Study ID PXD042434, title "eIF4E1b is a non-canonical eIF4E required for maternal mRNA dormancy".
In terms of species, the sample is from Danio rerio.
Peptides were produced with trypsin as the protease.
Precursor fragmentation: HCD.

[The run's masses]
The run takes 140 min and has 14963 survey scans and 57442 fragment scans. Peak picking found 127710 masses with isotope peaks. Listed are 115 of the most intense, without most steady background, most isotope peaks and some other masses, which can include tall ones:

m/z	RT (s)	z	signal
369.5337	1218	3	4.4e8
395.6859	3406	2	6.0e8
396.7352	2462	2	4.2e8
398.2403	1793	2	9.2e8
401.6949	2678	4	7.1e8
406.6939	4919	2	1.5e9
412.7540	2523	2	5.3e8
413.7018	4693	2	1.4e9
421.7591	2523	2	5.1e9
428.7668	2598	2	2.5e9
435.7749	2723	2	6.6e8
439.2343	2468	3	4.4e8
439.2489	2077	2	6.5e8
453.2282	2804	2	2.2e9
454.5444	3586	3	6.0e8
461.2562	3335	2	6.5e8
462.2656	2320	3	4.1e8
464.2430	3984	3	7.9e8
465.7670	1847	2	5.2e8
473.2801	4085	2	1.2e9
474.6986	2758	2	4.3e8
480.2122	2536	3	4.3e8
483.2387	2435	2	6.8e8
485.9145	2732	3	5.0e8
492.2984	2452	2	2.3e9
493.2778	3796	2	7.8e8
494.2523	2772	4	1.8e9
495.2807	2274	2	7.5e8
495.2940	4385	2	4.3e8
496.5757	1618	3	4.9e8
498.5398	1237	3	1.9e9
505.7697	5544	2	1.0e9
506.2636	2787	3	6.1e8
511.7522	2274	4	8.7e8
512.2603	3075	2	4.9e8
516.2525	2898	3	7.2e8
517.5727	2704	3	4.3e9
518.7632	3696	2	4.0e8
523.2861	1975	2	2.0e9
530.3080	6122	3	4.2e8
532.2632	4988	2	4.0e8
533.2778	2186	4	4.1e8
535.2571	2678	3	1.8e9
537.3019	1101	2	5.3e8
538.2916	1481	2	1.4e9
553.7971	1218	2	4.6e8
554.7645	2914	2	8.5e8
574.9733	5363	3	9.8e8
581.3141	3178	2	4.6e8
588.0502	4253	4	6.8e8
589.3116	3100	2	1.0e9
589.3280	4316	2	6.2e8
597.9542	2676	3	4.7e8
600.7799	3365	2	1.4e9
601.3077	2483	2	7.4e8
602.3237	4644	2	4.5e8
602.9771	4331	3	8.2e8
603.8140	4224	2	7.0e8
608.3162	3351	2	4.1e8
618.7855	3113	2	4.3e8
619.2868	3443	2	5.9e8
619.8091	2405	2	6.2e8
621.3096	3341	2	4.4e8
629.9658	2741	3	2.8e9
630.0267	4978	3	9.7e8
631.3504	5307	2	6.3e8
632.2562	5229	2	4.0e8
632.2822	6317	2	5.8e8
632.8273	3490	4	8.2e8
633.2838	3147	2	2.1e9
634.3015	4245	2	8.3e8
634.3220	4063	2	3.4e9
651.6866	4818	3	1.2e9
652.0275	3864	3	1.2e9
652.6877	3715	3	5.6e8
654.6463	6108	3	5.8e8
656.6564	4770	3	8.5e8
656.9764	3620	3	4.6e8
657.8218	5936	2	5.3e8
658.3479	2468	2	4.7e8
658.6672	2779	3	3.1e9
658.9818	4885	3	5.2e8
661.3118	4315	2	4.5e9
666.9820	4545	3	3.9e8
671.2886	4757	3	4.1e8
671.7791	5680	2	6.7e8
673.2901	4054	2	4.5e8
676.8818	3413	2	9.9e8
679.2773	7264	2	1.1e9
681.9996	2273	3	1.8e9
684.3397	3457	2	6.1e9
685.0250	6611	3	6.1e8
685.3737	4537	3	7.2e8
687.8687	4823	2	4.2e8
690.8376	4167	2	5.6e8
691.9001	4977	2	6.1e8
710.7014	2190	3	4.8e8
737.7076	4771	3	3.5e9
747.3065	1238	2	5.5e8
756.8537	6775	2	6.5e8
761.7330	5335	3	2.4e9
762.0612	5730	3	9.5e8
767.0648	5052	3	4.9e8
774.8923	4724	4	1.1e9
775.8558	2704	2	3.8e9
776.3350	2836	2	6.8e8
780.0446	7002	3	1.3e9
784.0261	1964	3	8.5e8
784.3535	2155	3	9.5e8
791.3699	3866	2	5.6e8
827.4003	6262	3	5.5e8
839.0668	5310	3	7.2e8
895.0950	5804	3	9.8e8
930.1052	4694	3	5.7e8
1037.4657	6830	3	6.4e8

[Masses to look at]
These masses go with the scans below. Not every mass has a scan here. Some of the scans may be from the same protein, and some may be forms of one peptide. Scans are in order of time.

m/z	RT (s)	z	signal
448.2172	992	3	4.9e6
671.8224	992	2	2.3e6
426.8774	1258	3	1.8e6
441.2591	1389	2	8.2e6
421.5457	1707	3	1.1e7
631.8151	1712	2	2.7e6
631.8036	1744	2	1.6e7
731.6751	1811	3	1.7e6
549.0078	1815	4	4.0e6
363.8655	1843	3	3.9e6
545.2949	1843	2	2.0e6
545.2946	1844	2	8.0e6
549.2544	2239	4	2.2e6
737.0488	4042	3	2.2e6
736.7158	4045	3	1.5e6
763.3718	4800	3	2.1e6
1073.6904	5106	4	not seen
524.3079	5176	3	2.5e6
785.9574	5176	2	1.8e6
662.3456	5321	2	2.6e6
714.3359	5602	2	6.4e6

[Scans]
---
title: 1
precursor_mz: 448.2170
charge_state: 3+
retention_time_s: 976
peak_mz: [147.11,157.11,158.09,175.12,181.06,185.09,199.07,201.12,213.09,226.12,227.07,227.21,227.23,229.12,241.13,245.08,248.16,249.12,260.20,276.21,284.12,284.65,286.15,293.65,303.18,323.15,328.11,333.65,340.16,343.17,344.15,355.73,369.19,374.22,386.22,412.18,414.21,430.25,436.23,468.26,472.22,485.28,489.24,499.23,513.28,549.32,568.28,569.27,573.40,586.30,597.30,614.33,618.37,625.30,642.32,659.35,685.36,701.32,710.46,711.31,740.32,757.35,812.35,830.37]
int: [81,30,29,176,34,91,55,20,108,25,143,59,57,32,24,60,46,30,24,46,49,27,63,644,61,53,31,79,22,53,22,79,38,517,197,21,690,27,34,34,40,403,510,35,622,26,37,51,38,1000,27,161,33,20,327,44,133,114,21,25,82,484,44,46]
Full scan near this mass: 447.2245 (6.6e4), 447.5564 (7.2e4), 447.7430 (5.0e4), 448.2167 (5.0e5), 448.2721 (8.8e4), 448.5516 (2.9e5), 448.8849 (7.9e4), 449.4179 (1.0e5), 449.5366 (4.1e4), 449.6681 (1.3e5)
Hits: {"REGAVEDPDAQR": 0.99}
Labelled peaks:
y1	175.12
y2	303.18
y3	374.22
y4	489.24
y5	586.30
y5^2	293.65
y6	701.32
y7	830.37
b2	286.15
b3	343.17
b4	414.21
b5	513.28
b6	642.32
b7	757.35
y1-H2O	157.11
y1-NH3	158.09
y4-NH3	472.22
y5-H2O	568.28
y5-NH3	569.27
y5-H2O^2	284.65
y7-H2O	812.35
b6-NH3	625.30
b7-NH3	740.32
a4	386.22
a5	485.28
a6	614.33
int. DP-CO	185.09
int. VE-CO	201.12
int. DP	213.09
int. ED-H2O	227.07
int. VE	229.12
int. ED	245.08
int. PDA	284.12
int. DPD	328.11
int. VED	344.15
int. PDAQ	412.18

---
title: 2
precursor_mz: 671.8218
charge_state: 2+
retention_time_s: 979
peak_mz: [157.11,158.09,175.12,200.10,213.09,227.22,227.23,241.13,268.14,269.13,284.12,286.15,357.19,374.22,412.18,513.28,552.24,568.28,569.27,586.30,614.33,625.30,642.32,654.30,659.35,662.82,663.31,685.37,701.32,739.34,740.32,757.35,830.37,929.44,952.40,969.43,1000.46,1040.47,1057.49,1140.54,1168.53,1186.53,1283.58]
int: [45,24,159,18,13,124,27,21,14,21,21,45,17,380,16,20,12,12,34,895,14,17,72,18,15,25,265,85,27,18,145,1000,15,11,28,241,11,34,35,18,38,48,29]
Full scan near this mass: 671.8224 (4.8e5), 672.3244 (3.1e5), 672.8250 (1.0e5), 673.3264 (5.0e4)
The same neutral mass as scan 1, at another charge and at about the same time. The peaks in common include that scan's b5, b6, b7, y1, y3, y5, y6 and y7.
Hits: {"REGAVEDPDAQR": 0.99}
Labelled peaks:
y1	175.12
y3	374.22
y5	586.30
y6	701.32
y7	830.37
y8	929.44
y9	1000.46
y10	1057.49
y11	1186.53
b2	286.15
b5	513.28
b6	642.32
b7	757.35
b9	969.43
b10	1040.47
b11	1168.53
y1-H2O	157.11
y1-NH3	158.09
y3-NH3	357.19
y5-H2O	568.28
y5-NH3	569.27
b2-H2O	268.14
b2-NH3	269.13
b6-NH3	625.30
b7-H2O	739.34
b7-NH3	740.32
b9-NH3	952.40
a6	614.33
a11	1140.54
parent-H2O^2	662.82
parent-NH3^2	663.31
int. AQ	200.10
int. DP	213.09
int. PDA	284.12
int. PDAQ	412.18

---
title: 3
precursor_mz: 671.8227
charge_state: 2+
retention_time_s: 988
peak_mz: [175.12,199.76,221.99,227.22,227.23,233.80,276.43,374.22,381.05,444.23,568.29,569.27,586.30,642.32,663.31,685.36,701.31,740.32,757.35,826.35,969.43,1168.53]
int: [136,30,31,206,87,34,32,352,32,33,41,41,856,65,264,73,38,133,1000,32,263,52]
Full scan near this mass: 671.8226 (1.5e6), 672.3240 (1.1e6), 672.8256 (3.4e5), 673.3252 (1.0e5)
Same neutral mass as scan 1, in a different charge state and at about the same time. The peaks in common include scan 1's b6, b7, y1, y3 and y5.
Hits: {"REGAVEDPDAQR": 0.90}
Labelled peaks:
y1	175.12
y3	374.22
y5	586.30
b6	642.32
b7	757.35
b9	969.43
b11	1168.53
y5-H2O	568.29
y5-NH3	569.27
b7-NH3	740.32
parent-NH3^2	663.31

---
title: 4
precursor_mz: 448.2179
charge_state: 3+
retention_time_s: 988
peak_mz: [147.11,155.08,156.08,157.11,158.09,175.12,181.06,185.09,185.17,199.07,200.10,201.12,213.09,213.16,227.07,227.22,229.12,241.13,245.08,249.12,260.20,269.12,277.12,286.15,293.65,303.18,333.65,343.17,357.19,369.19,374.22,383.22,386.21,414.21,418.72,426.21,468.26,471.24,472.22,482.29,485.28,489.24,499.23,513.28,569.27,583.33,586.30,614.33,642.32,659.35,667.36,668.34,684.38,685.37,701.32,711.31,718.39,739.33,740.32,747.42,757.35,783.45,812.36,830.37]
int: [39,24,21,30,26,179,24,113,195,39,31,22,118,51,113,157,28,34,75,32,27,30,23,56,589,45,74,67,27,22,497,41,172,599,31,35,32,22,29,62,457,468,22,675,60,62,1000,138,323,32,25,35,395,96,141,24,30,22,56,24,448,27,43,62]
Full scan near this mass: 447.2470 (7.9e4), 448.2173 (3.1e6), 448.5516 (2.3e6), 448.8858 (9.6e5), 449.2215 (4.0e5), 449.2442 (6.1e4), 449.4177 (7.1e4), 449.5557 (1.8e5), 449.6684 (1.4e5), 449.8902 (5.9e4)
Same neutral mass as scan 3, in a different charge state and at about the same time. Shared peaks include scan 3's b6, b7, y1, y3 and y5.
Hits: {"REGAVEDPDAQR": 0.99}
Labelled peaks:
y1	175.12
y2	303.18
y3	374.22
y4	489.24
y5	586.30
y5^2	293.65
y6	701.32
y7	830.37
b2	286.15
b3	343.17
b4	414.21
b5	513.28
b6	642.32
b7	757.35
y1-H2O	157.11
y1-NH3	158.09
y3-NH3	357.19
y4-H2O	471.24
y4-NH3	472.22
y5-NH3	569.27
y7-H2O	812.36
b2-NH3	269.12
b7-H2O	739.33
b7-NH3	740.32
a4	386.21
a5	485.28
a6	614.33
int. DP-CO	185.09
int. AQ	200.10
int. VE-CO	201.12
int. DP	213.09
int. ED-H2O	227.07
int. VE	229.12
int. ED	245.08
Apparently also in the isolation window: LVTTVAHR (2+), giving b2 213.16, y4 482.29, y5 583.33, y6 684.38, y7 783.45

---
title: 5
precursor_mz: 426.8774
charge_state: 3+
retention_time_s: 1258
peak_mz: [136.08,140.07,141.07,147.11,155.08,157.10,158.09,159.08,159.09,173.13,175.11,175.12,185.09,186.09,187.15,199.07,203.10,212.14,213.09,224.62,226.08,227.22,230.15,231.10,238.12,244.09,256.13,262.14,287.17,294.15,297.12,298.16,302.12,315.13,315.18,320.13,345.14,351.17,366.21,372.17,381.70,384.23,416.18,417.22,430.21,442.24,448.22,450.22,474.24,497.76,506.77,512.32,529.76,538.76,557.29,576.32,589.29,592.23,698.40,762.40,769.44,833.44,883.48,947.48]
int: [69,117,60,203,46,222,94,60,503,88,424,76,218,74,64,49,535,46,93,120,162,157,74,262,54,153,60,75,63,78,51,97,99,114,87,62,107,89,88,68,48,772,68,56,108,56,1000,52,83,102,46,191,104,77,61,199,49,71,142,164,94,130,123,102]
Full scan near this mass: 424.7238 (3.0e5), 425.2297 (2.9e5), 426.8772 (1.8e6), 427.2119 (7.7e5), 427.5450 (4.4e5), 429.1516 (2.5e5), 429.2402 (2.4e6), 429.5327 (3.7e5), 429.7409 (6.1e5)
Hits: {"TTENAWKPGM[+15.9949]K": 0.99}
Labelled peaks:
y1	147.11
y2	294.15
y3	351.17
y4	448.22
y4^2	224.62
y5	576.32
y6	762.40
y6^2	381.70
y7	833.44
y7^2	417.22
y8	947.48
y8^2	474.24
y9^2	538.76
y10^2	589.29
b2	203.10
y2-CH4SO	230.15
y3-CH4SO	287.17
y4-CH4SO	384.23
y4-H2O	430.21
y5-CH4SO	512.32
y6-CH4SO	698.40
y7-CH4SO	769.44
y8-CH4SO	883.48
y8-CH4SO^2	442.24
y9-CH4SO^2	506.77
y9-H2O^2	529.76
y10-CH4SO^2	557.29
b2-H2O	185.09
a2	175.11
int. PG	155.08
int. NA-CO	158.09
int. NA	186.09
int. TE-H2O	213.09
int. EN-H2O	226.08
int. TE	231.10
int. EN	244.09
int. ENA-H2O	297.12
int. PGM[+15.9949]	302.12
int. ENA	315.13
int. WK	315.18
int. TEN	345.14
int. NAW	372.17
int. TENA	416.18
imm(W)	159.09

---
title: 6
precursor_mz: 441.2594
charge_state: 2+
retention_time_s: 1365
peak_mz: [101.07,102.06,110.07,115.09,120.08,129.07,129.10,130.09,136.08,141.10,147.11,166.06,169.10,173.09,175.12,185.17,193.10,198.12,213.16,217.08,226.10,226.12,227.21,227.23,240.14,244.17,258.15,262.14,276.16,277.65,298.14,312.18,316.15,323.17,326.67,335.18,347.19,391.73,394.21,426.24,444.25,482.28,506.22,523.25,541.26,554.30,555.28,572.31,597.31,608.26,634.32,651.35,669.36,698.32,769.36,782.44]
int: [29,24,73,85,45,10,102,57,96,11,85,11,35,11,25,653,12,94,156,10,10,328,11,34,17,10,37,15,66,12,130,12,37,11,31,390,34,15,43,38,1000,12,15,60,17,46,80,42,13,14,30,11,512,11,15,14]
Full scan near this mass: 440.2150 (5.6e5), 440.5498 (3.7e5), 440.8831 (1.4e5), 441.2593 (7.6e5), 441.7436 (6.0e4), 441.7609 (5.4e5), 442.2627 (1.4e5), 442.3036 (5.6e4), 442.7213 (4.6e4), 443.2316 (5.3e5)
Hits: {"VLPQPAEK": 0.99}
Labelled peaks:
y1	147.11
y2	276.16
y3	347.19
y4	444.25
y5	572.31
y6	669.36
y6^2	335.18
y7	782.44
y7^2	391.73
b2	213.16
y1-H2O	129.10
y1-NH3	130.09
y2-H2O	258.15
y4-H2O	426.24
y5-H2O	554.30
y5-NH3	555.28
y5-H2O^2	277.65
y6-H2O	651.35
y6-NH3^2	326.67
a2	185.17
int. PA-CO	141.10
int. PA	169.10
int. PQ-CO	198.12
int. PQ	226.12
int. PAE	298.14
int. PQP	323.17
int. PQPA	394.21
int. PQPAE	523.25
imm(Q)	101.07
imm(E)	102.06

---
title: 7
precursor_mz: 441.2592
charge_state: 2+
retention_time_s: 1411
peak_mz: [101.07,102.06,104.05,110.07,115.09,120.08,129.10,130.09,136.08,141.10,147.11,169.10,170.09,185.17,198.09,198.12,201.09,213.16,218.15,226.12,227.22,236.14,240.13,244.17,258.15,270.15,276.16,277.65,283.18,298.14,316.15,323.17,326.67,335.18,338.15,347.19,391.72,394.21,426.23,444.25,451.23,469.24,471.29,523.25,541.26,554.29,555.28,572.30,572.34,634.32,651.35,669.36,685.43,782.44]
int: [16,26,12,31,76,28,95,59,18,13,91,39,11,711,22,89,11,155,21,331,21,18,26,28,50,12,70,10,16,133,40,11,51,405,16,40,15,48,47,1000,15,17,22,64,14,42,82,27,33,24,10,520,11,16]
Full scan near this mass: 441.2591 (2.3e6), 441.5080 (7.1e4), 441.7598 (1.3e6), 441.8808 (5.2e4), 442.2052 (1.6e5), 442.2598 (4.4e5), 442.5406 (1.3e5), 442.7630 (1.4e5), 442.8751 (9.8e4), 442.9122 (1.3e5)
The same precursor as scan 6. Recurring here: scan 6's y2, y3, y4, y5, y6, y6^2, y7 and y7^2.
Hits: {"VLPQPAEK": 0.99}
Labelled peaks:
y1	147.11
y2	276.16
y3	347.19
y4	444.25
y5	572.30
y6	669.36
y6^2	335.18
y7	782.44
y7^2	391.72
b2	213.16
y1-H2O	129.10
y1-NH3	130.09
y2-H2O	258.15
y4-H2O	426.23
y5-H2O	554.29
y5-NH3	555.28
y5-H2O^2	277.65
y6-H2O	651.35
y6-NH3^2	326.67
a2	185.17
int. PA-CO	141.10
int. PA	169.10
int. PQ-CO	198.12
int. AE	201.09
int. PQ	226.12
int. PAE	298.14
int. PQP	323.17
int. PQPA	394.21
int. PQPAE	523.25
imm(Q)	101.07
imm(E)	102.06

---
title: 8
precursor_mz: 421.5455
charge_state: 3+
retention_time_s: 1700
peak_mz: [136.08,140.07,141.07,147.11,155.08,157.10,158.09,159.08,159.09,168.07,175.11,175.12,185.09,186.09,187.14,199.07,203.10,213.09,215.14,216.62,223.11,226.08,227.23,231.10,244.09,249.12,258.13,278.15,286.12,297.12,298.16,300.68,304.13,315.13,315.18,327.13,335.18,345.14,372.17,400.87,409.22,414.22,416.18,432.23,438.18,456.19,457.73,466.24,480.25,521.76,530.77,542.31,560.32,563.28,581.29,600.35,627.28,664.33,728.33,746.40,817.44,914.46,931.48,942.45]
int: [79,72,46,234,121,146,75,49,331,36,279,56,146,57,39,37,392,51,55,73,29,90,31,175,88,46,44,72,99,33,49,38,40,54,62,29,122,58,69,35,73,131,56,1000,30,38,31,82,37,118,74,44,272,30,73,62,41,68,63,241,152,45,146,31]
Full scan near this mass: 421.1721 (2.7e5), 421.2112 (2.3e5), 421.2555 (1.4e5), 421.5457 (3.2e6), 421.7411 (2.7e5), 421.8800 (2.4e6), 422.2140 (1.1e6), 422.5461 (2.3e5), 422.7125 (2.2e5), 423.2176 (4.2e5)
Compared with scan 5, this peptide measures about 16.00 Da lighter. Shared peaks include that scan's b2 and y1. Shifted by that mass, divided by the ion's charge: scan 5's y2 to 278.15, y3 to 335.18, y4 to 432.23, y4^2 to 216.62, y5 to 560.32.
Hits: {"TTENAWKPGMK": 0.99}
Labelled peaks:
y1	147.11
y2	278.15
y3	335.18
y4	432.23
y4^2	216.62
y5	560.32
y6	746.40
y7	817.44
y7^2	409.22
y8	931.48
y8^2	466.24
y9^2	530.77
y10^2	581.29
b2	203.10
y4-H2O	414.22
y8-NH3	914.46
y8-NH3^2	457.73
y9-H2O^2	521.76
b2-H2O	185.09
a2	175.11
int. PG	155.08
int. NA-CO	158.09
int. NA	186.09
int. TE-H2O	213.09
int. EN-H2O	226.08
int. TE	231.10
int. EN	244.09
int. AW	258.13
int. PGM	286.12
int. ENA-H2O	297.12
int. ENA	315.13
int. WK	315.18
int. TEN-H2O	327.13
int. TEN	345.14
int. NAW	372.17
int. TENA	416.18
imm(W)	159.09

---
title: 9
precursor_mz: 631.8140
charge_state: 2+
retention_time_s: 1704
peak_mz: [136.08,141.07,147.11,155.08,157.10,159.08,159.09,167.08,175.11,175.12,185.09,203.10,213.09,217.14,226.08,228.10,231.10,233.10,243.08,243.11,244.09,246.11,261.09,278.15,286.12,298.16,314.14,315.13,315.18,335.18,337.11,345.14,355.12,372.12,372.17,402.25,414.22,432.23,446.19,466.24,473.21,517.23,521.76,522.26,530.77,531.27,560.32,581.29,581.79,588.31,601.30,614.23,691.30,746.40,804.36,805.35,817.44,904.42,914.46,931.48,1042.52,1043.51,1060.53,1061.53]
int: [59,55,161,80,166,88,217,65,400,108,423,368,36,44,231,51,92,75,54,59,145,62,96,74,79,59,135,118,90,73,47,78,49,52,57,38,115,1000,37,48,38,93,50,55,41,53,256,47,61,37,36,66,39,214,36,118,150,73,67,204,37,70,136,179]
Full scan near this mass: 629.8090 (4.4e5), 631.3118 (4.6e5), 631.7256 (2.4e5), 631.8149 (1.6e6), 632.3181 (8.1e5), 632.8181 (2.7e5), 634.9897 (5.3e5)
Same neutral mass as scan 8, in a different charge state and at about the same time. The peaks in common include that scan's y4, y5, y6, y7, y8, y8^2, y9^2 and y10^2.
Hits: {"TTENAWKPGMK": 0.99}
Labelled peaks:
y1	147.11
y2	278.15
y3	335.18
y4	432.23
y5	560.32
y6	746.40
y7	817.44
y8	931.48
y8^2	466.24
y9	1060.53
y9^2	530.77
y10^2	581.29
b2	203.10
b4	446.19
b5	517.23
y4-H2O	414.22
y8-NH3	914.46
y9-H2O	1042.52
y9-NH3	1043.51
y9-H2O^2	521.76
b2-H2O	185.09
b3-H2O	314.14
a2	175.11
int. PG	155.08
int. TE-H2O	213.09
int. EN-H2O	226.08
int. TE	231.10
int. EN	244.09
int. PGM	286.12
int. ENA	315.13
int. WK	315.18
int. TEN	345.14
imm(W)	159.09
y9-H2O^2 iso1	522.26
y9^2 iso1	531.27
y10^2 iso1	581.79
y9 iso1	1061.53

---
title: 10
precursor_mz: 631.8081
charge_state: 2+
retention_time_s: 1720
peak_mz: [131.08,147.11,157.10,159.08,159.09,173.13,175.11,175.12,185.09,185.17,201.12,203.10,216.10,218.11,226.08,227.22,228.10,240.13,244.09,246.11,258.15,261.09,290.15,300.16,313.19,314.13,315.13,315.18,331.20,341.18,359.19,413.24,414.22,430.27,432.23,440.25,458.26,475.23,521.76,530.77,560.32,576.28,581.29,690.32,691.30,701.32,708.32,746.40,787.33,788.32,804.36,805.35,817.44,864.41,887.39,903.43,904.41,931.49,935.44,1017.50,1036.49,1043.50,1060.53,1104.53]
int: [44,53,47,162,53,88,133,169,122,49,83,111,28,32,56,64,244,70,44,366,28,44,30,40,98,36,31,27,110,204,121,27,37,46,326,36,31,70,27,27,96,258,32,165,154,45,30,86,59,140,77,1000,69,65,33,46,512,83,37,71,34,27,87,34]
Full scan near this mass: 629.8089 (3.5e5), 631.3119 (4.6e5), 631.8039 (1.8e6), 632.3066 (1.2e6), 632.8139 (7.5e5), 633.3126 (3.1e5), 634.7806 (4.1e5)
Same precursor as scan 9 and at about the same time. The peaks in common include that scan's y4, y5, y6, y7, y8, y9, y9^2 and y10^2.
Hits: {"TTENAWKPGMK": 0.90}
Labelled peaks:
y1	147.11
y4	432.23
y5	560.32
y6	746.40
y7	817.44
y8	931.49
y9	1060.53
y9^2	530.77
y10^2	581.29
b2	203.10
y4-H2O	414.22
y9-NH3	1043.50
y9-H2O^2	521.76
b2-H2O	185.09
b3-H2O	314.13
a2	175.11
int. ENA	315.13
imm(W)	159.09

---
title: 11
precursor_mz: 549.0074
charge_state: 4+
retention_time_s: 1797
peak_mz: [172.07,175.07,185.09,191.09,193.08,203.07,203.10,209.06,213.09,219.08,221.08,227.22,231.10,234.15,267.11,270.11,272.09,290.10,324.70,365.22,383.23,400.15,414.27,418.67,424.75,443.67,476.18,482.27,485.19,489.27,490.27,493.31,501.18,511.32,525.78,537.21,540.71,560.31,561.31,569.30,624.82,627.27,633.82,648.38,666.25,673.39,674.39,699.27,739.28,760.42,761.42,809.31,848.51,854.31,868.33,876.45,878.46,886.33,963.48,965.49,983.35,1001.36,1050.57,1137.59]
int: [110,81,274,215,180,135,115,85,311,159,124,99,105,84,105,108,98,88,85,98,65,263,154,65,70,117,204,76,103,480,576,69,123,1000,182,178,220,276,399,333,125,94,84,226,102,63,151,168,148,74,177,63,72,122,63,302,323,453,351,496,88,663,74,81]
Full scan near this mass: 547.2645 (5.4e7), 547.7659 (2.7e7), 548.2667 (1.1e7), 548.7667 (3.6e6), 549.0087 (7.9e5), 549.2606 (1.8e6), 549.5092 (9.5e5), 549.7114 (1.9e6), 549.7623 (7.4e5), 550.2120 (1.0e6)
Hits: {"NGAEHTSETESSDSIHPPAVK": 0.90}
Labelled peaks:
y4	414.27
y5	511.32
y6	648.38
y6^2	324.70
y8	848.51
y8^2	424.75
y9^2	482.27
y10	1050.57
y10^2	525.78
y11	1137.59
y11^2	569.30
y12^2	633.82
b2	172.07
y12-H2O^2	624.82
b8-NH3	809.31
int. SSD-H2O	272.09
int. SSD	290.10
int. PPAV	365.22

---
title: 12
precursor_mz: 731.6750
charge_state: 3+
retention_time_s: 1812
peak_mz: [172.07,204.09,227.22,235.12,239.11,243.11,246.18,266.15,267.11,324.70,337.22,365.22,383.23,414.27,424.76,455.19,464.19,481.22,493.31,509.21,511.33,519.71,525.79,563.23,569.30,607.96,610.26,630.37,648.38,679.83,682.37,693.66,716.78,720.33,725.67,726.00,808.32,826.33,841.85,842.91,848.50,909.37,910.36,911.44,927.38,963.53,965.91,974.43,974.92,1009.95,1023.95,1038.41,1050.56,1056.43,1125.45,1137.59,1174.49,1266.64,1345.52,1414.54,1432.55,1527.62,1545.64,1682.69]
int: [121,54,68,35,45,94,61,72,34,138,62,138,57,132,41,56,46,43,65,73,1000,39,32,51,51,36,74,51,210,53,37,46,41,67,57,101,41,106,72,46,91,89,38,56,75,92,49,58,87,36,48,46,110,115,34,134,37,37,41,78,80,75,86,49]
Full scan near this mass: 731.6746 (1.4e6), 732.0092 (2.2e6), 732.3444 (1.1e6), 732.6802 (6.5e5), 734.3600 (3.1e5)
Same neutral mass as scan 11, in a different charge state and at about the same time. The peaks in common include scan 11's y6, y6^2, y8, y8^2, y10, y10^2, y11 and y11^2.
Hits: {"NGAEHTSETESSDSIHPPAVK": 0.98}
Labelled peaks:
y2	246.18
y4	414.27
y5	511.33
y6	648.38
y6^2	324.70
y8	848.50
y8^2	424.76
y9	963.53
y10	1050.56
y10^2	525.79
y11	1137.59
y11^2	569.30
y12	1266.64
y16^2	842.91
y17^2	911.44
y20^3	693.66
b2	172.07
b3	243.11
b5	509.21
b6	610.26
b8	826.33
b9	927.38
b9^2	464.19
b10	1056.43
b13	1345.52
b14	1432.55
b14^2	716.78
b15	1545.64
b16	1682.69
b16^2	841.85
b19^2	974.43
b20^2	1023.95
b8-H2O	808.32
b9-H2O	909.37
b9-NH3	910.36
b9-H2O^2	455.19
b10-H2O	1038.41
b10-H2O^2	519.71
b11-H2O	1125.45
b11-H2O^2	563.23
b14-H2O	1414.54
b15-H2O	1527.62
b19-NH3^2	965.91
a5	481.22
parent-H2O^3	725.67
parent-NH3^3	726.00
int. HP	235.12
int. HT	239.11
int. PPA	266.15
int. EH	267.11
int. PPAV	365.22
b19^2 iso1	974.92

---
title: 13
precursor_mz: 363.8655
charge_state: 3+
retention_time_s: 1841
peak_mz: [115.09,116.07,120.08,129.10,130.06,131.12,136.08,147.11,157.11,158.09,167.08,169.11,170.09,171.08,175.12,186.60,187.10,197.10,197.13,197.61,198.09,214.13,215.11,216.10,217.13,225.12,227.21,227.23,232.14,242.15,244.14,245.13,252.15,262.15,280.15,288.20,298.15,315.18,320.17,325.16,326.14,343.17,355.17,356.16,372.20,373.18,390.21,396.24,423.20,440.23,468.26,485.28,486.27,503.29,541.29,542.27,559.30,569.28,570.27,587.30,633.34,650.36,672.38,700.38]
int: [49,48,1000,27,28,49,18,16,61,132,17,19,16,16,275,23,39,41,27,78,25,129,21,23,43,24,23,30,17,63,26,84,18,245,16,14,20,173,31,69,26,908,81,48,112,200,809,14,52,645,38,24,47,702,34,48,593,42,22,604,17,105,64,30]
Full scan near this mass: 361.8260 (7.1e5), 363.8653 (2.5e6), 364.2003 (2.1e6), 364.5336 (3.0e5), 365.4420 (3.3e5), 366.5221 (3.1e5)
Hits: {"RGEPFLQSR": 0.99}
Labelled peaks:
y1	175.12
y2	262.15
y3	390.21
y4	503.29
y4^2	252.15
y5	650.36
b2	214.13
b3	343.17
b4	440.23
b5	587.30
b6	700.38
y1-H2O	157.11
y1-NH3	158.09
y2-H2O	244.14
y2-NH3	245.13
y3-H2O	372.20
y3-NH3	373.18
y3-H2O^2	186.60
y3-NH3^2	187.10
y4-H2O	485.28
y4-NH3	486.27
y5-NH3	633.34
b2-NH3	197.10
b3-H2O	325.16
b3-NH3	326.14
b4-NH3	423.20
b5-H2O	569.28
a3	315.18
a5	559.30
a6	672.38
int. QS-H2O	198.09
int. QS	216.10
int. LQ	242.15
imm(F)	120.08

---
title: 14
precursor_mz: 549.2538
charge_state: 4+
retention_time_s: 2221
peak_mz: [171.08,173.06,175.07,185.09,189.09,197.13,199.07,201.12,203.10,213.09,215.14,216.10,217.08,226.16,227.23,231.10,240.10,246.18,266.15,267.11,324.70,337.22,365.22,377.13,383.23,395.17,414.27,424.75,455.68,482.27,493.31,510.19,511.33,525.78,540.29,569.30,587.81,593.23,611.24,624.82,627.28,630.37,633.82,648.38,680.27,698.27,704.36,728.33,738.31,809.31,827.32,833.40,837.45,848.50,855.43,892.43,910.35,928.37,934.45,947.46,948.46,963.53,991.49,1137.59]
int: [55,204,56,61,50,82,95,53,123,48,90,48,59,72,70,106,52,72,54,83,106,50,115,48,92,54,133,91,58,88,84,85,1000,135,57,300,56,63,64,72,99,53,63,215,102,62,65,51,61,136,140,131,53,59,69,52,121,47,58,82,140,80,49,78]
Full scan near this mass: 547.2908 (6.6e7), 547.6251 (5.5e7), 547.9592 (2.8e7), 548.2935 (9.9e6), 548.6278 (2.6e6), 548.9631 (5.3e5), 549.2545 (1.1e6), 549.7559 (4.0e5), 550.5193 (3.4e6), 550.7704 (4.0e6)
Against scan 12, this peptide measures about 0.98 Da heavier. Shared peaks include scan 12's y6, y6^2, y8, y8^2, y9, y10^2, y11 and y11^2. Shifted by that mass: scan 12's b2 to 173.06, b5 to 510.19, b6 to 611.24, b8 to 827.32, b9 to 928.37.
Hits: {"N[+0.9840]GAEHTSETESSDSIHPPAVK": 0.98}
Labelled peaks:
y2	246.18
y4	414.27
y5	511.33
y6	648.38
y6^2	324.70
y8	848.50
y8^2	424.75
y9	963.53
y9^2	482.27
y10^2	525.78
y11	1137.59
y11^2	569.30
y12^2	633.82
b2	173.06
b5	510.19
b6	611.24
b7	698.27
b8	827.32
b9	928.37
y12-H2O^2	624.82
b6-H2O	593.23
b7-H2O	680.27
b8-H2O	809.31
b9-H2O	910.35
b9-H2O^2	455.68
a3	216.10
int. TS-H2O	171.08
int. SS	175.07
int. TS	189.09
int. SE-H2O	199.07
int. SI	201.12
int. ET-CO	203.10
int. ET-H2O	213.09
int. SE	217.08
int. ET	231.10
int. PPA	266.15
int. EH	267.11
int. PPAV	365.22
int. SSDS	377.13
int. GAEH	395.17

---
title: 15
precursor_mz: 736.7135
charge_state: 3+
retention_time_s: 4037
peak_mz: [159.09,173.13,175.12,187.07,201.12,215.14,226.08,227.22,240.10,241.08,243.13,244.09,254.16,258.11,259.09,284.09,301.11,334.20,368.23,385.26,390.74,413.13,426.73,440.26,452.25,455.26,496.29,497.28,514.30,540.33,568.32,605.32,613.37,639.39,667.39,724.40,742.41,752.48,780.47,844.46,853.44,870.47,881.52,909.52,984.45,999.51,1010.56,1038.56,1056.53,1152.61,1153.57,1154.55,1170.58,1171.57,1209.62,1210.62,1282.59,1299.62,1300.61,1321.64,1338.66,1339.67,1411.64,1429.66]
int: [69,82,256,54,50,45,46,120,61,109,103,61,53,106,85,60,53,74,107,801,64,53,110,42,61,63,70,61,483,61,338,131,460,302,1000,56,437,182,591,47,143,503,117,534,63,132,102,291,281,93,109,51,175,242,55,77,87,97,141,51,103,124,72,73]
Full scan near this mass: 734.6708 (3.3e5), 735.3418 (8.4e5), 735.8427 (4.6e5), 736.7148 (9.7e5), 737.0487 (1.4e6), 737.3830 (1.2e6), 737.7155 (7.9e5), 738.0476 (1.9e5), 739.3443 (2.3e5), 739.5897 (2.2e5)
Hits: {"RPSVGAVLEENGEQEVEPLR": 0.99}
Labelled peaks:
y1	175.12
y3	385.26
y4	514.30
y5	613.37
y6	742.41
y7	870.47
y8	999.51
y9	1056.53
y10	1170.58
y11	1299.62
b2	254.16
b4	440.26
b5	497.28
b6	568.32
b7	667.39
b7^2	334.20
b8	780.47
b8^2	390.74
b9	909.52
b9^2	455.26
b10	1038.56
b11	1152.61
b12	1209.62
b12^2	605.32
b13	1338.66
y3-NH3	368.23
y4-H2O	496.29
y6-H2O	724.40
y7-NH3	853.44
y7-H2O^2	426.73
y11-NH3	1282.59
y12-NH3	1411.64
b13-NH3	1321.64
a6	540.33
a7	639.39
a8	752.48
a9	881.52
a10	1010.56
int. GE	187.07
int. LE-CO	215.14
int. EN-H2O	226.08
int. EQ-H2O	240.10
int. EE-H2O	241.08
int. LE	243.13
int. EN	244.09
int. EQ	258.11
int. EE	259.09
int. ENG	301.11
b12 iso1	1210.62
b13 iso1	1339.67

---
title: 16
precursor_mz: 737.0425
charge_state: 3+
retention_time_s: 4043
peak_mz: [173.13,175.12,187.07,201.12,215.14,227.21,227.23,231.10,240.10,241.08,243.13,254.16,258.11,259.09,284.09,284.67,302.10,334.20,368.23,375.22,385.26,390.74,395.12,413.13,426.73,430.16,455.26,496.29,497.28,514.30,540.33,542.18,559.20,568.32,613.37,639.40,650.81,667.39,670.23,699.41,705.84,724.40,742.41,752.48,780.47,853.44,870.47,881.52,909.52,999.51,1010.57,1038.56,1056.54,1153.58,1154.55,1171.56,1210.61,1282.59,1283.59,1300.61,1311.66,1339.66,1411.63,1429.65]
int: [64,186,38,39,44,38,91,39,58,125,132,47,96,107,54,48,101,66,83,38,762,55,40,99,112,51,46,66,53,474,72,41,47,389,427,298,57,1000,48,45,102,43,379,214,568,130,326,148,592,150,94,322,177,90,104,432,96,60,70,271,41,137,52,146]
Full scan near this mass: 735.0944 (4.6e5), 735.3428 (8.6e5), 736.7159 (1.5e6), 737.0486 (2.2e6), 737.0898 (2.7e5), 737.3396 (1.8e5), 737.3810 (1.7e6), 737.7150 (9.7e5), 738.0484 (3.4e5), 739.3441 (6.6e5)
Against scan 15, this peptide measures about 0.99 Da heavier. Shared peaks include scan 15's y1, y3, y4, y5, y6, y7, y8 and y9. Moved by the same mass: scan 15's b11 to 1153.58, b12 to 1210.61, b13 to 1339.66, y10 to 1171.56, y11 to 1300.61.
Hits: {"RPSVGAVLEEN[+0.9840]GEQEVEPLR": 0.99}
Labelled peaks:
y1	175.12
y3	385.26
y4	514.30
y5	613.37
y6	742.41
y7	870.47
y8	999.51
y9	1056.54
y10	1171.56
y11	1300.61
y11^2	650.81
y12	1429.65
b2	254.16
b5	497.28
b6	568.32
b6^2	284.67
b7	667.39
b7^2	334.20
b8	780.47
b8^2	390.74
b9	909.52
b9^2	455.26
b10	1038.56
b11	1153.58
b12	1210.61
b13	1339.66
y3-NH3	368.23
y4-H2O	496.29
y6-H2O	724.40
y7-NH3	853.44
y7-H2O^2	426.73
y11-H2O	1282.59
y11-NH3	1283.59
y12-H2O	1411.63
a6	540.33
a7	639.40
a8	752.48
a9	881.52
a10	1010.57
a13	1311.66
int. GE	187.07
int. LE-CO	215.14
int. EE-CO	231.10
int. EQ-H2O	240.10
int. EE-H2O	241.08
int. LE	243.13
int. EQ	258.11
int. EE	259.09
int. EN[+0.9840]G-H2O	284.09
int. EN[+0.9840]G	302.10
int. N[+0.9840]GEQ	430.16

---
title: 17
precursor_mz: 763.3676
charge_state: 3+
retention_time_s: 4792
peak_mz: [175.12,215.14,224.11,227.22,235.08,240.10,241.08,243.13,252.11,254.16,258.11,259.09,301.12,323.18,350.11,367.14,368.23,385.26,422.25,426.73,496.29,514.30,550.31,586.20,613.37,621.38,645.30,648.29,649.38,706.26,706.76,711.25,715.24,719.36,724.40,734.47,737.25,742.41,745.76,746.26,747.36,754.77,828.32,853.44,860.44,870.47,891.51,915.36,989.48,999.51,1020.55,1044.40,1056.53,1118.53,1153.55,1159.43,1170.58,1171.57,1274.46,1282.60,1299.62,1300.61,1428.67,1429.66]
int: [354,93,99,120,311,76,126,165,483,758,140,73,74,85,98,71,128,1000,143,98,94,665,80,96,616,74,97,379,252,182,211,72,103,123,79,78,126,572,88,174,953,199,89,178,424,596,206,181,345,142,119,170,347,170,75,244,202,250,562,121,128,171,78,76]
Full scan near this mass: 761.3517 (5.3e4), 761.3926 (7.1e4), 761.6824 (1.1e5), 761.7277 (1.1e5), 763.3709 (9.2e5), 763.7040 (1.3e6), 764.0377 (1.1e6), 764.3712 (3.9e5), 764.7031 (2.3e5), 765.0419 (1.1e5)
Compared with scan 15, this peptide measures about 79.96 Da heavier. Recurring here: that scan's y4, y5, y6, y7, y8, y9, y10 and y11. Moved by the same mass: scan 15's b6 to 648.29, b7 to 747.36, b8 to 860.44, b9 to 989.48, b10 to 1118.53.
Hits: {"RPS[+79.9663]VGAVLEENGEQEVEPLR": 0.95}
Labelled peaks:
y1	175.12
y3	385.26
y4	514.30
y5	613.37
y6	742.41
y7	870.47
y8	999.51
y9	1056.53
y10	1170.58
y11	1299.62
y12	1428.67
b2	254.16
b6	648.29
b7	747.36
b8	860.44
b9	989.48
b10	1118.53
b12^2	645.30
y3-NH3	368.23
y4-H2O	496.29
y6-H2O	724.40
y7-NH3	853.44
y7-H2O^2	426.73
y10-NH3	1153.55
y11-NH3	1282.60
b3-H3PO4	323.18
b4-H3PO4	422.25
b6-H3PO4	550.31
b7-H3PO4	649.38
b9-H3PO4	891.51
b10-H3PO4	1020.55
a7	719.36
int. LE-CO	215.14
int. EQ-H2O	240.10
int. EE-H2O	241.08
int. LE	243.13
int. EQ	258.11
int. EE	259.09
int. ENG	301.12
y11 iso1	1300.61

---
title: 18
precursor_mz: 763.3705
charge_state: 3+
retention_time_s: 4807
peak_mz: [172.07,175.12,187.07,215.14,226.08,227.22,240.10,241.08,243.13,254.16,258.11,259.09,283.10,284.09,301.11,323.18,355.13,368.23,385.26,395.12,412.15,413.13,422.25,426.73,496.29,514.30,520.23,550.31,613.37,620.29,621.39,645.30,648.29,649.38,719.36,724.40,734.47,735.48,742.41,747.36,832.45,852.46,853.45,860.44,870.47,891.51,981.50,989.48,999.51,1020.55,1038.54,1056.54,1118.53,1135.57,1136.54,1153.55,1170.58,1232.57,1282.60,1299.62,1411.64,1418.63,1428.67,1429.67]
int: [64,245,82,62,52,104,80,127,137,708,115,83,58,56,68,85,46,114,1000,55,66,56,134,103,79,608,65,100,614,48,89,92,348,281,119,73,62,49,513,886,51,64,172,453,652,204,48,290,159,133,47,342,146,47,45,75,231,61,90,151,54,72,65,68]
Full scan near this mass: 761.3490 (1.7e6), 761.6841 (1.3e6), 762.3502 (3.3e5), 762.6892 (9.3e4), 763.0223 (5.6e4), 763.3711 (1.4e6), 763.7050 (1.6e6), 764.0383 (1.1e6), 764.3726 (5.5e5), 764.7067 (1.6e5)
The same precursor as scan 17 and at about the same time. Recurring here: that scan's y5, y6, y7, y8, y9, y10, y11 and y12.
Hits: {"RPS[+79.9663]VGAVLEENGEQEVEPLR": 0.95}
Labelled peaks:
y1	175.12
y3	385.26
y4	514.30
y5	613.37
y6	742.41
y7	870.47
y8	999.51
y9	1056.54
y10	1170.58
y11	1299.62
y12	1428.67
b2	254.16
b4	520.23
b6	648.29
b7	747.36
b8	860.44
b9	989.48
b10	1118.53
b11	1232.57
b12^2	645.30
b13	1418.63
y3-NH3	368.23
y4-H2O	496.29
y6-H2O	724.40
y7-H2O	852.46
y7-NH3	853.45
y7-H2O^2	426.73
y8-H2O	981.50
y10-NH3	1153.55
y11-NH3	1282.60
y12-NH3	1411.64
b3-H3PO4	323.18
b4-H3PO4	422.25
b6-H3PO4	550.31
b7-H3PO4	649.38
b9-H3PO4	891.51
b10-H3PO4	1020.55
a6	620.29
a7	719.36
a8	832.45
int. NG	172.07
int. GE	187.07
int. LE-CO	215.14
int. EQ-H2O	240.10
int. EE-H2O	241.08
int. LE	243.13
int. EQ	258.11
int. EE	259.09
int. ENG-H2O	283.10
int. ENG	301.11
y12 iso1	1429.67

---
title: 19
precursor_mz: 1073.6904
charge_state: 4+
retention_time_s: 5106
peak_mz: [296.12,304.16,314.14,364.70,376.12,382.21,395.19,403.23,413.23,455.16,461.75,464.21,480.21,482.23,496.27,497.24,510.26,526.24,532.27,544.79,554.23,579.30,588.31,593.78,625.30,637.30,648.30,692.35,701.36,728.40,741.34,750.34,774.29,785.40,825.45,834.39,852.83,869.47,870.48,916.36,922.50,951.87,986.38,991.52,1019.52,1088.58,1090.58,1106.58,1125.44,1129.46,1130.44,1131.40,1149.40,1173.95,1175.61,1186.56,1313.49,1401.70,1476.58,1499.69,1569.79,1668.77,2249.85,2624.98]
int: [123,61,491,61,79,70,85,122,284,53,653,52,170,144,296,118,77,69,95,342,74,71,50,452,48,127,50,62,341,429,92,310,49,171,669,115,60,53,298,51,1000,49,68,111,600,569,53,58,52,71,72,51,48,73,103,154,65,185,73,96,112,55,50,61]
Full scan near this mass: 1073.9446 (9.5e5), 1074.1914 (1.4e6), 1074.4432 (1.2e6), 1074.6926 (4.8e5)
Hits: {"EDMPVGQDQC[+45.9877]PDKEEDTDQASMEPAPESPS[+79.9663]PPPVEVER": 0.90}
Labelled peaks:
y2	304.16
y3	403.23
y4	532.27
y6	728.40
y6^2	364.70
y7	825.45
y7^2	413.23
y8	922.50
y8^2	461.75
y10	1186.56
y10^2	593.78
y11^2	637.30
y13	1499.69
y13^2	750.34
y15^2	834.39
b3	376.12
b10	1149.40
b23	2624.98
y9-H3PO4	991.52
y9-H3PO4^2	496.27
y10-H3PO4	1088.58
y10-H3PO4^2	544.79
y11-H3PO4	1175.61
y11-H3PO4^2	588.31
y13-H3PO4	1401.70
y13-H3PO4^2	701.36
y13-H2O^2	741.34
y15-H3PO4	1569.79
y15-H3PO4^2	785.40
b4-H2O	455.16
b5-H2O	554.23
b10-H2O	1131.40
b20-H2O^2	1130.44
b21-H2O^2	1173.95
int. PES-H2O	296.12
int. PES	314.14
int. PVGQ	382.21
int. EPAP	395.19
int. PAPES	482.23
int. PVGQD	497.24
int. PVGQDQ	625.30

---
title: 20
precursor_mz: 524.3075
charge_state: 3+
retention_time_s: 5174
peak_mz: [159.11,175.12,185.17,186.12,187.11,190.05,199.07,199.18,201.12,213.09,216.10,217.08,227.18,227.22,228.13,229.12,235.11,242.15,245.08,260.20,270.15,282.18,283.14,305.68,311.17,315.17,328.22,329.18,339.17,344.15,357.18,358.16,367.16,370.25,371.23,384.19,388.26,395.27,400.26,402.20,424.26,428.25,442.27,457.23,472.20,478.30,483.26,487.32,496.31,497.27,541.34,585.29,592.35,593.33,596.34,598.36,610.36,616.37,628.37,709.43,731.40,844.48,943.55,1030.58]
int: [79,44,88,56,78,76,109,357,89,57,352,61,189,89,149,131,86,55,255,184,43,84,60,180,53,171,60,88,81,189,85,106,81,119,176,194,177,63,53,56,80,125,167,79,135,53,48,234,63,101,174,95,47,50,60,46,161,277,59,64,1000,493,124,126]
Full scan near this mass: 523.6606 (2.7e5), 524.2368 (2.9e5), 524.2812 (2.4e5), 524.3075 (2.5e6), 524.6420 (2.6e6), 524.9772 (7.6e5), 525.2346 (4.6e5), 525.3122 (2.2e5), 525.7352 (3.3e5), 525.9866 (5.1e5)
Hits: {"IITNVSVIDEVQLK": 0.99}
Labelled peaks:
y2	260.20
y3	388.26
y4	487.32
y5	616.37
y6	731.40
y7	844.48
y8	943.55
y9	1030.58
b2	227.18
b3	328.22
b4	442.27
b5	541.34
b6	628.37
y3-H2O	370.25
y3-NH3	371.23
y5-H2O	598.36
b4-H2O	424.26
b6-H2O	610.36
b7-H2O	709.43
a2	199.18
int. VS-CO	159.11
int. VS	187.11
int. ID-CO	201.12
int. TN	216.10
int. DE-CO	217.08
int. VQ	228.13
int. ID	229.12
int. QL	242.15
int. DE	245.08
int. ITN-H2O	311.17
int. TNV	315.17
int. ITN	329.18
int. EVQ-H2O	339.17
int. DEV	344.15
int. EVQ	357.18
int. IDE	358.16
int. TNVS	402.20
int. ITNV	428.25
int. VIDE	457.23
int. DEVQ	472.20

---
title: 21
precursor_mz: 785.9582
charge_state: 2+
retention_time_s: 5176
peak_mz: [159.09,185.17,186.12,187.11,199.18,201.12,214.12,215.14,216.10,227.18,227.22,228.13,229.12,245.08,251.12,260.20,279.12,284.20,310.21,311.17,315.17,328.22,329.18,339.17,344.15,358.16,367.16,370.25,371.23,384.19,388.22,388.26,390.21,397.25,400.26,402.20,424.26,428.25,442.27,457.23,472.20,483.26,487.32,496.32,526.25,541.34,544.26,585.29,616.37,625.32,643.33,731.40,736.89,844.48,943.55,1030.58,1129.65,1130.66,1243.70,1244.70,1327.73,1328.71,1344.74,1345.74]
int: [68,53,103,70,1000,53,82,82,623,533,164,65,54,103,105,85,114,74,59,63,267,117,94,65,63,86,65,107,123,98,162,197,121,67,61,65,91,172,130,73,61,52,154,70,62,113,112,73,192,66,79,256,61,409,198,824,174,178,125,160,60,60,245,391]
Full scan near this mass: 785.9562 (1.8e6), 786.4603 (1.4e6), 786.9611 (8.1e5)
Same neutral mass as scan 20, in a different charge state and at about the same time. The peaks in common include scan 20's y2, y3, y4, y5, y6, y7, y8 and y9.
Hits: {"IITNVSVIDEVQLK": 0.99}
Labelled peaks:
y2	260.20
y3	388.26
y4	487.32
y5	616.37
y6	731.40
y7	844.48
y8	943.55
y9	1030.58
y10	1129.65
y11	1243.70
y12	1344.74
b2	227.18
b3	328.22
b4	442.27
b5	541.34
y3-H2O	370.25
y3-NH3	371.23
b3-H2O	310.21
b4-H2O	424.26
a2	199.18
int. NV-CO	186.12
int. VS	187.11
int. ID-CO	201.12
int. NV	214.12
int. IT	215.14
int. TN	216.10
int. VQ	228.13
int. ID	229.12
int. DE	245.08
int. ITN-H2O	311.17
int. TNV	315.17
int. ITN	329.18
int. DEV	344.15
int. IDE	358.16
int. TNVS	402.20
int. ITNV	428.25
int. VIDE	457.23
int. DEVQ	472.20
y10 iso1	1130.66
y11 iso1	1244.70
y12 iso1	1345.74

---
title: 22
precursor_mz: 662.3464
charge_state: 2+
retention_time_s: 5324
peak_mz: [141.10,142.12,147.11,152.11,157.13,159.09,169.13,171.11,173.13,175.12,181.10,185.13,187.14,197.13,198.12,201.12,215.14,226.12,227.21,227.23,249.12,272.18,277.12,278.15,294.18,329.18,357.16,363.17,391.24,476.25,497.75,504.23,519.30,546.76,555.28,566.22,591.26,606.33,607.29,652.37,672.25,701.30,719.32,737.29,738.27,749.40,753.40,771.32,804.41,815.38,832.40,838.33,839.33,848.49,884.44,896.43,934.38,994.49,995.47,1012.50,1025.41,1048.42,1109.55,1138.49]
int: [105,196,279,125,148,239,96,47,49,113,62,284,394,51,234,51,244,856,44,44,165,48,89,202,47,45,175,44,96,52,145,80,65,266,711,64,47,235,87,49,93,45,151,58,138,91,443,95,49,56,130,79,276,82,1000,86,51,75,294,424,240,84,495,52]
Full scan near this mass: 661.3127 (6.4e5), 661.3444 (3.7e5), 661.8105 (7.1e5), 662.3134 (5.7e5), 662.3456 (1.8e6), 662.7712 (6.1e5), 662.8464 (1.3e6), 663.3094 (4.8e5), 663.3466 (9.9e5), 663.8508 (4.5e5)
Hits: {"LTPQMFSQLMK": 0.99}
Labelled peaks:
y1	147.11
y2	278.15
y3	391.24
y4	519.30
y5	606.33
y6	753.40
y7	884.44
y8	1012.50
y9	1109.55
y9^2	555.28
b2	215.14
y8-H2O	994.49
y8-NH3	995.47
y8-H2O^2	497.75
y9-NH3^2	546.76
b2-H2O	197.13
b3-H2O	294.18
a2	187.14
int. PQ-CO	198.12
int. PQ	226.12
int. SQL	329.18
int. PQM	357.16
int. FSQ	363.17
int. PQMF	504.23
int. PQMFS	591.26
int. PQMFSQ	719.32

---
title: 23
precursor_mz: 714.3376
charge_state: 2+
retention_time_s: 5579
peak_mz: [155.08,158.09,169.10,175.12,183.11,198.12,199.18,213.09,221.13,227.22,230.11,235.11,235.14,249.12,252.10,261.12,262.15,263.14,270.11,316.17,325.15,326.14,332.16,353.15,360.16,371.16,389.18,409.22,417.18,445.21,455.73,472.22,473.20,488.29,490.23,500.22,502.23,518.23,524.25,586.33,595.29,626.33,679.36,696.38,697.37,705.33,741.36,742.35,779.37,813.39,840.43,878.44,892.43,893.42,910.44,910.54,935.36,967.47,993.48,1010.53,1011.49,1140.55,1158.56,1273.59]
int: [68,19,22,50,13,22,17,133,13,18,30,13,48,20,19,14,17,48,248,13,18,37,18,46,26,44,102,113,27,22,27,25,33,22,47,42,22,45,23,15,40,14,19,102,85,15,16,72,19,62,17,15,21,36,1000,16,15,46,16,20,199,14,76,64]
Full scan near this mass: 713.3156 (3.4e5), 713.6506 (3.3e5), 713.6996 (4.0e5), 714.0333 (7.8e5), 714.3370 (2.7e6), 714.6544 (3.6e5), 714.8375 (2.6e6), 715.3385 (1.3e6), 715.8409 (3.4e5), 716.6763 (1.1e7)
Hits: {"GPDFTPAFADFSR": 0.99}
Labelled peaks:
y1	175.12
y2	262.15
y3	409.22
y4	524.25
y5	595.29
y6	742.35
y7	813.39
y8	910.44
y8^2	455.73
y9	1011.49
y10	1158.56
y11	1273.59
b2	155.08
b3	270.11
b4	417.18
b5	518.23
y1-NH3	158.09
y8-H2O	892.43
y8-NH3	893.42
y9-H2O	993.48
y10-H2O	1140.55
b3-H2O	252.10
b5-H2O	500.22
a4	389.18
a5	490.23
parent-H2O^2	705.33
int. PA	169.10
int. PD	213.09
int. FT-CO	221.13
int. FS	235.11
int. FT	249.12
int. PAF	316.17
int. PDF	360.16
int. PAFAD	502.23

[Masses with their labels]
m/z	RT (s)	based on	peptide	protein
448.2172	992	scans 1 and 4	REGAVEDPDAQR	eif4g3b
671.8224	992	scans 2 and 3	REGAVEDPDAQR	eif4g3b
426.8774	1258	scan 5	TTENAWKPGM[+15.9949]K	eif4g3b
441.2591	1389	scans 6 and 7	VLPQPAEK	eif4g3b
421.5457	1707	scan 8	TTENAWKPGMK	eif4g3b
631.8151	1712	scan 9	TTENAWKPGMK	eif4g3b
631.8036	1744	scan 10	TTENAWKPGMK	eif4g3b
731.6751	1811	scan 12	NGAEHTSETESSDSIHPPAVK	eif4g3b
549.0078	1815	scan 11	NGAEHTSETESSDSIHPPAVK	eif4g3b
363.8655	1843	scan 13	RGEPFLQSR	eif4g3b
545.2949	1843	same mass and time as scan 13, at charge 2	RGEPFLQSR	eif4g3b
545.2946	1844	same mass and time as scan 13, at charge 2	RGEPFLQSR	eif4g3b
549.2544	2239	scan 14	N[+0.9840]GAEHTSETESSDSIHPPAVK	eif4g3b
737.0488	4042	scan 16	RPSVGAVLEEN[+0.9840]GEQEVEPLR	eif4g3b
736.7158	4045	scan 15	RPSVGAVLEENGEQEVEPLR	eif4g3b
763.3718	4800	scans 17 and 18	RPS[+79.9663]VGAVLEENGEQEVEPLR	eif4g3b
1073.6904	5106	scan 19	EDMPVGQDQC[+45.9877]PDKEEDTDQASMEPAPESPS[+79.9663]PPPVEVER	eif4g3b
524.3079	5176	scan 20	IITNVSVIDEVQLK	eif4g3b
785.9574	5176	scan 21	IITNVSVIDEVQLK	eif4g3b
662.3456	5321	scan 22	LTPQMFSQLMK	eif4g3b
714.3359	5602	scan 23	GPDFTPAFADFSR	eif4g3b

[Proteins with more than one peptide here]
- Scans 1, 2, 3, 4, 5, 6, 7, 8, 9, 10, 11, 12, 13, 14, 15, 16, 17, 18, 19, 20, 21, 22 and 23: 10 peptides of Eukaryotic translation initiation factor 4 gamma 3 isoform X1 (eif4g3b, A0AC58IL91). These scans cover residues 653-661, 680-758, 764-771, 827-839, 862-898 and 913-923 of its 1733 residues.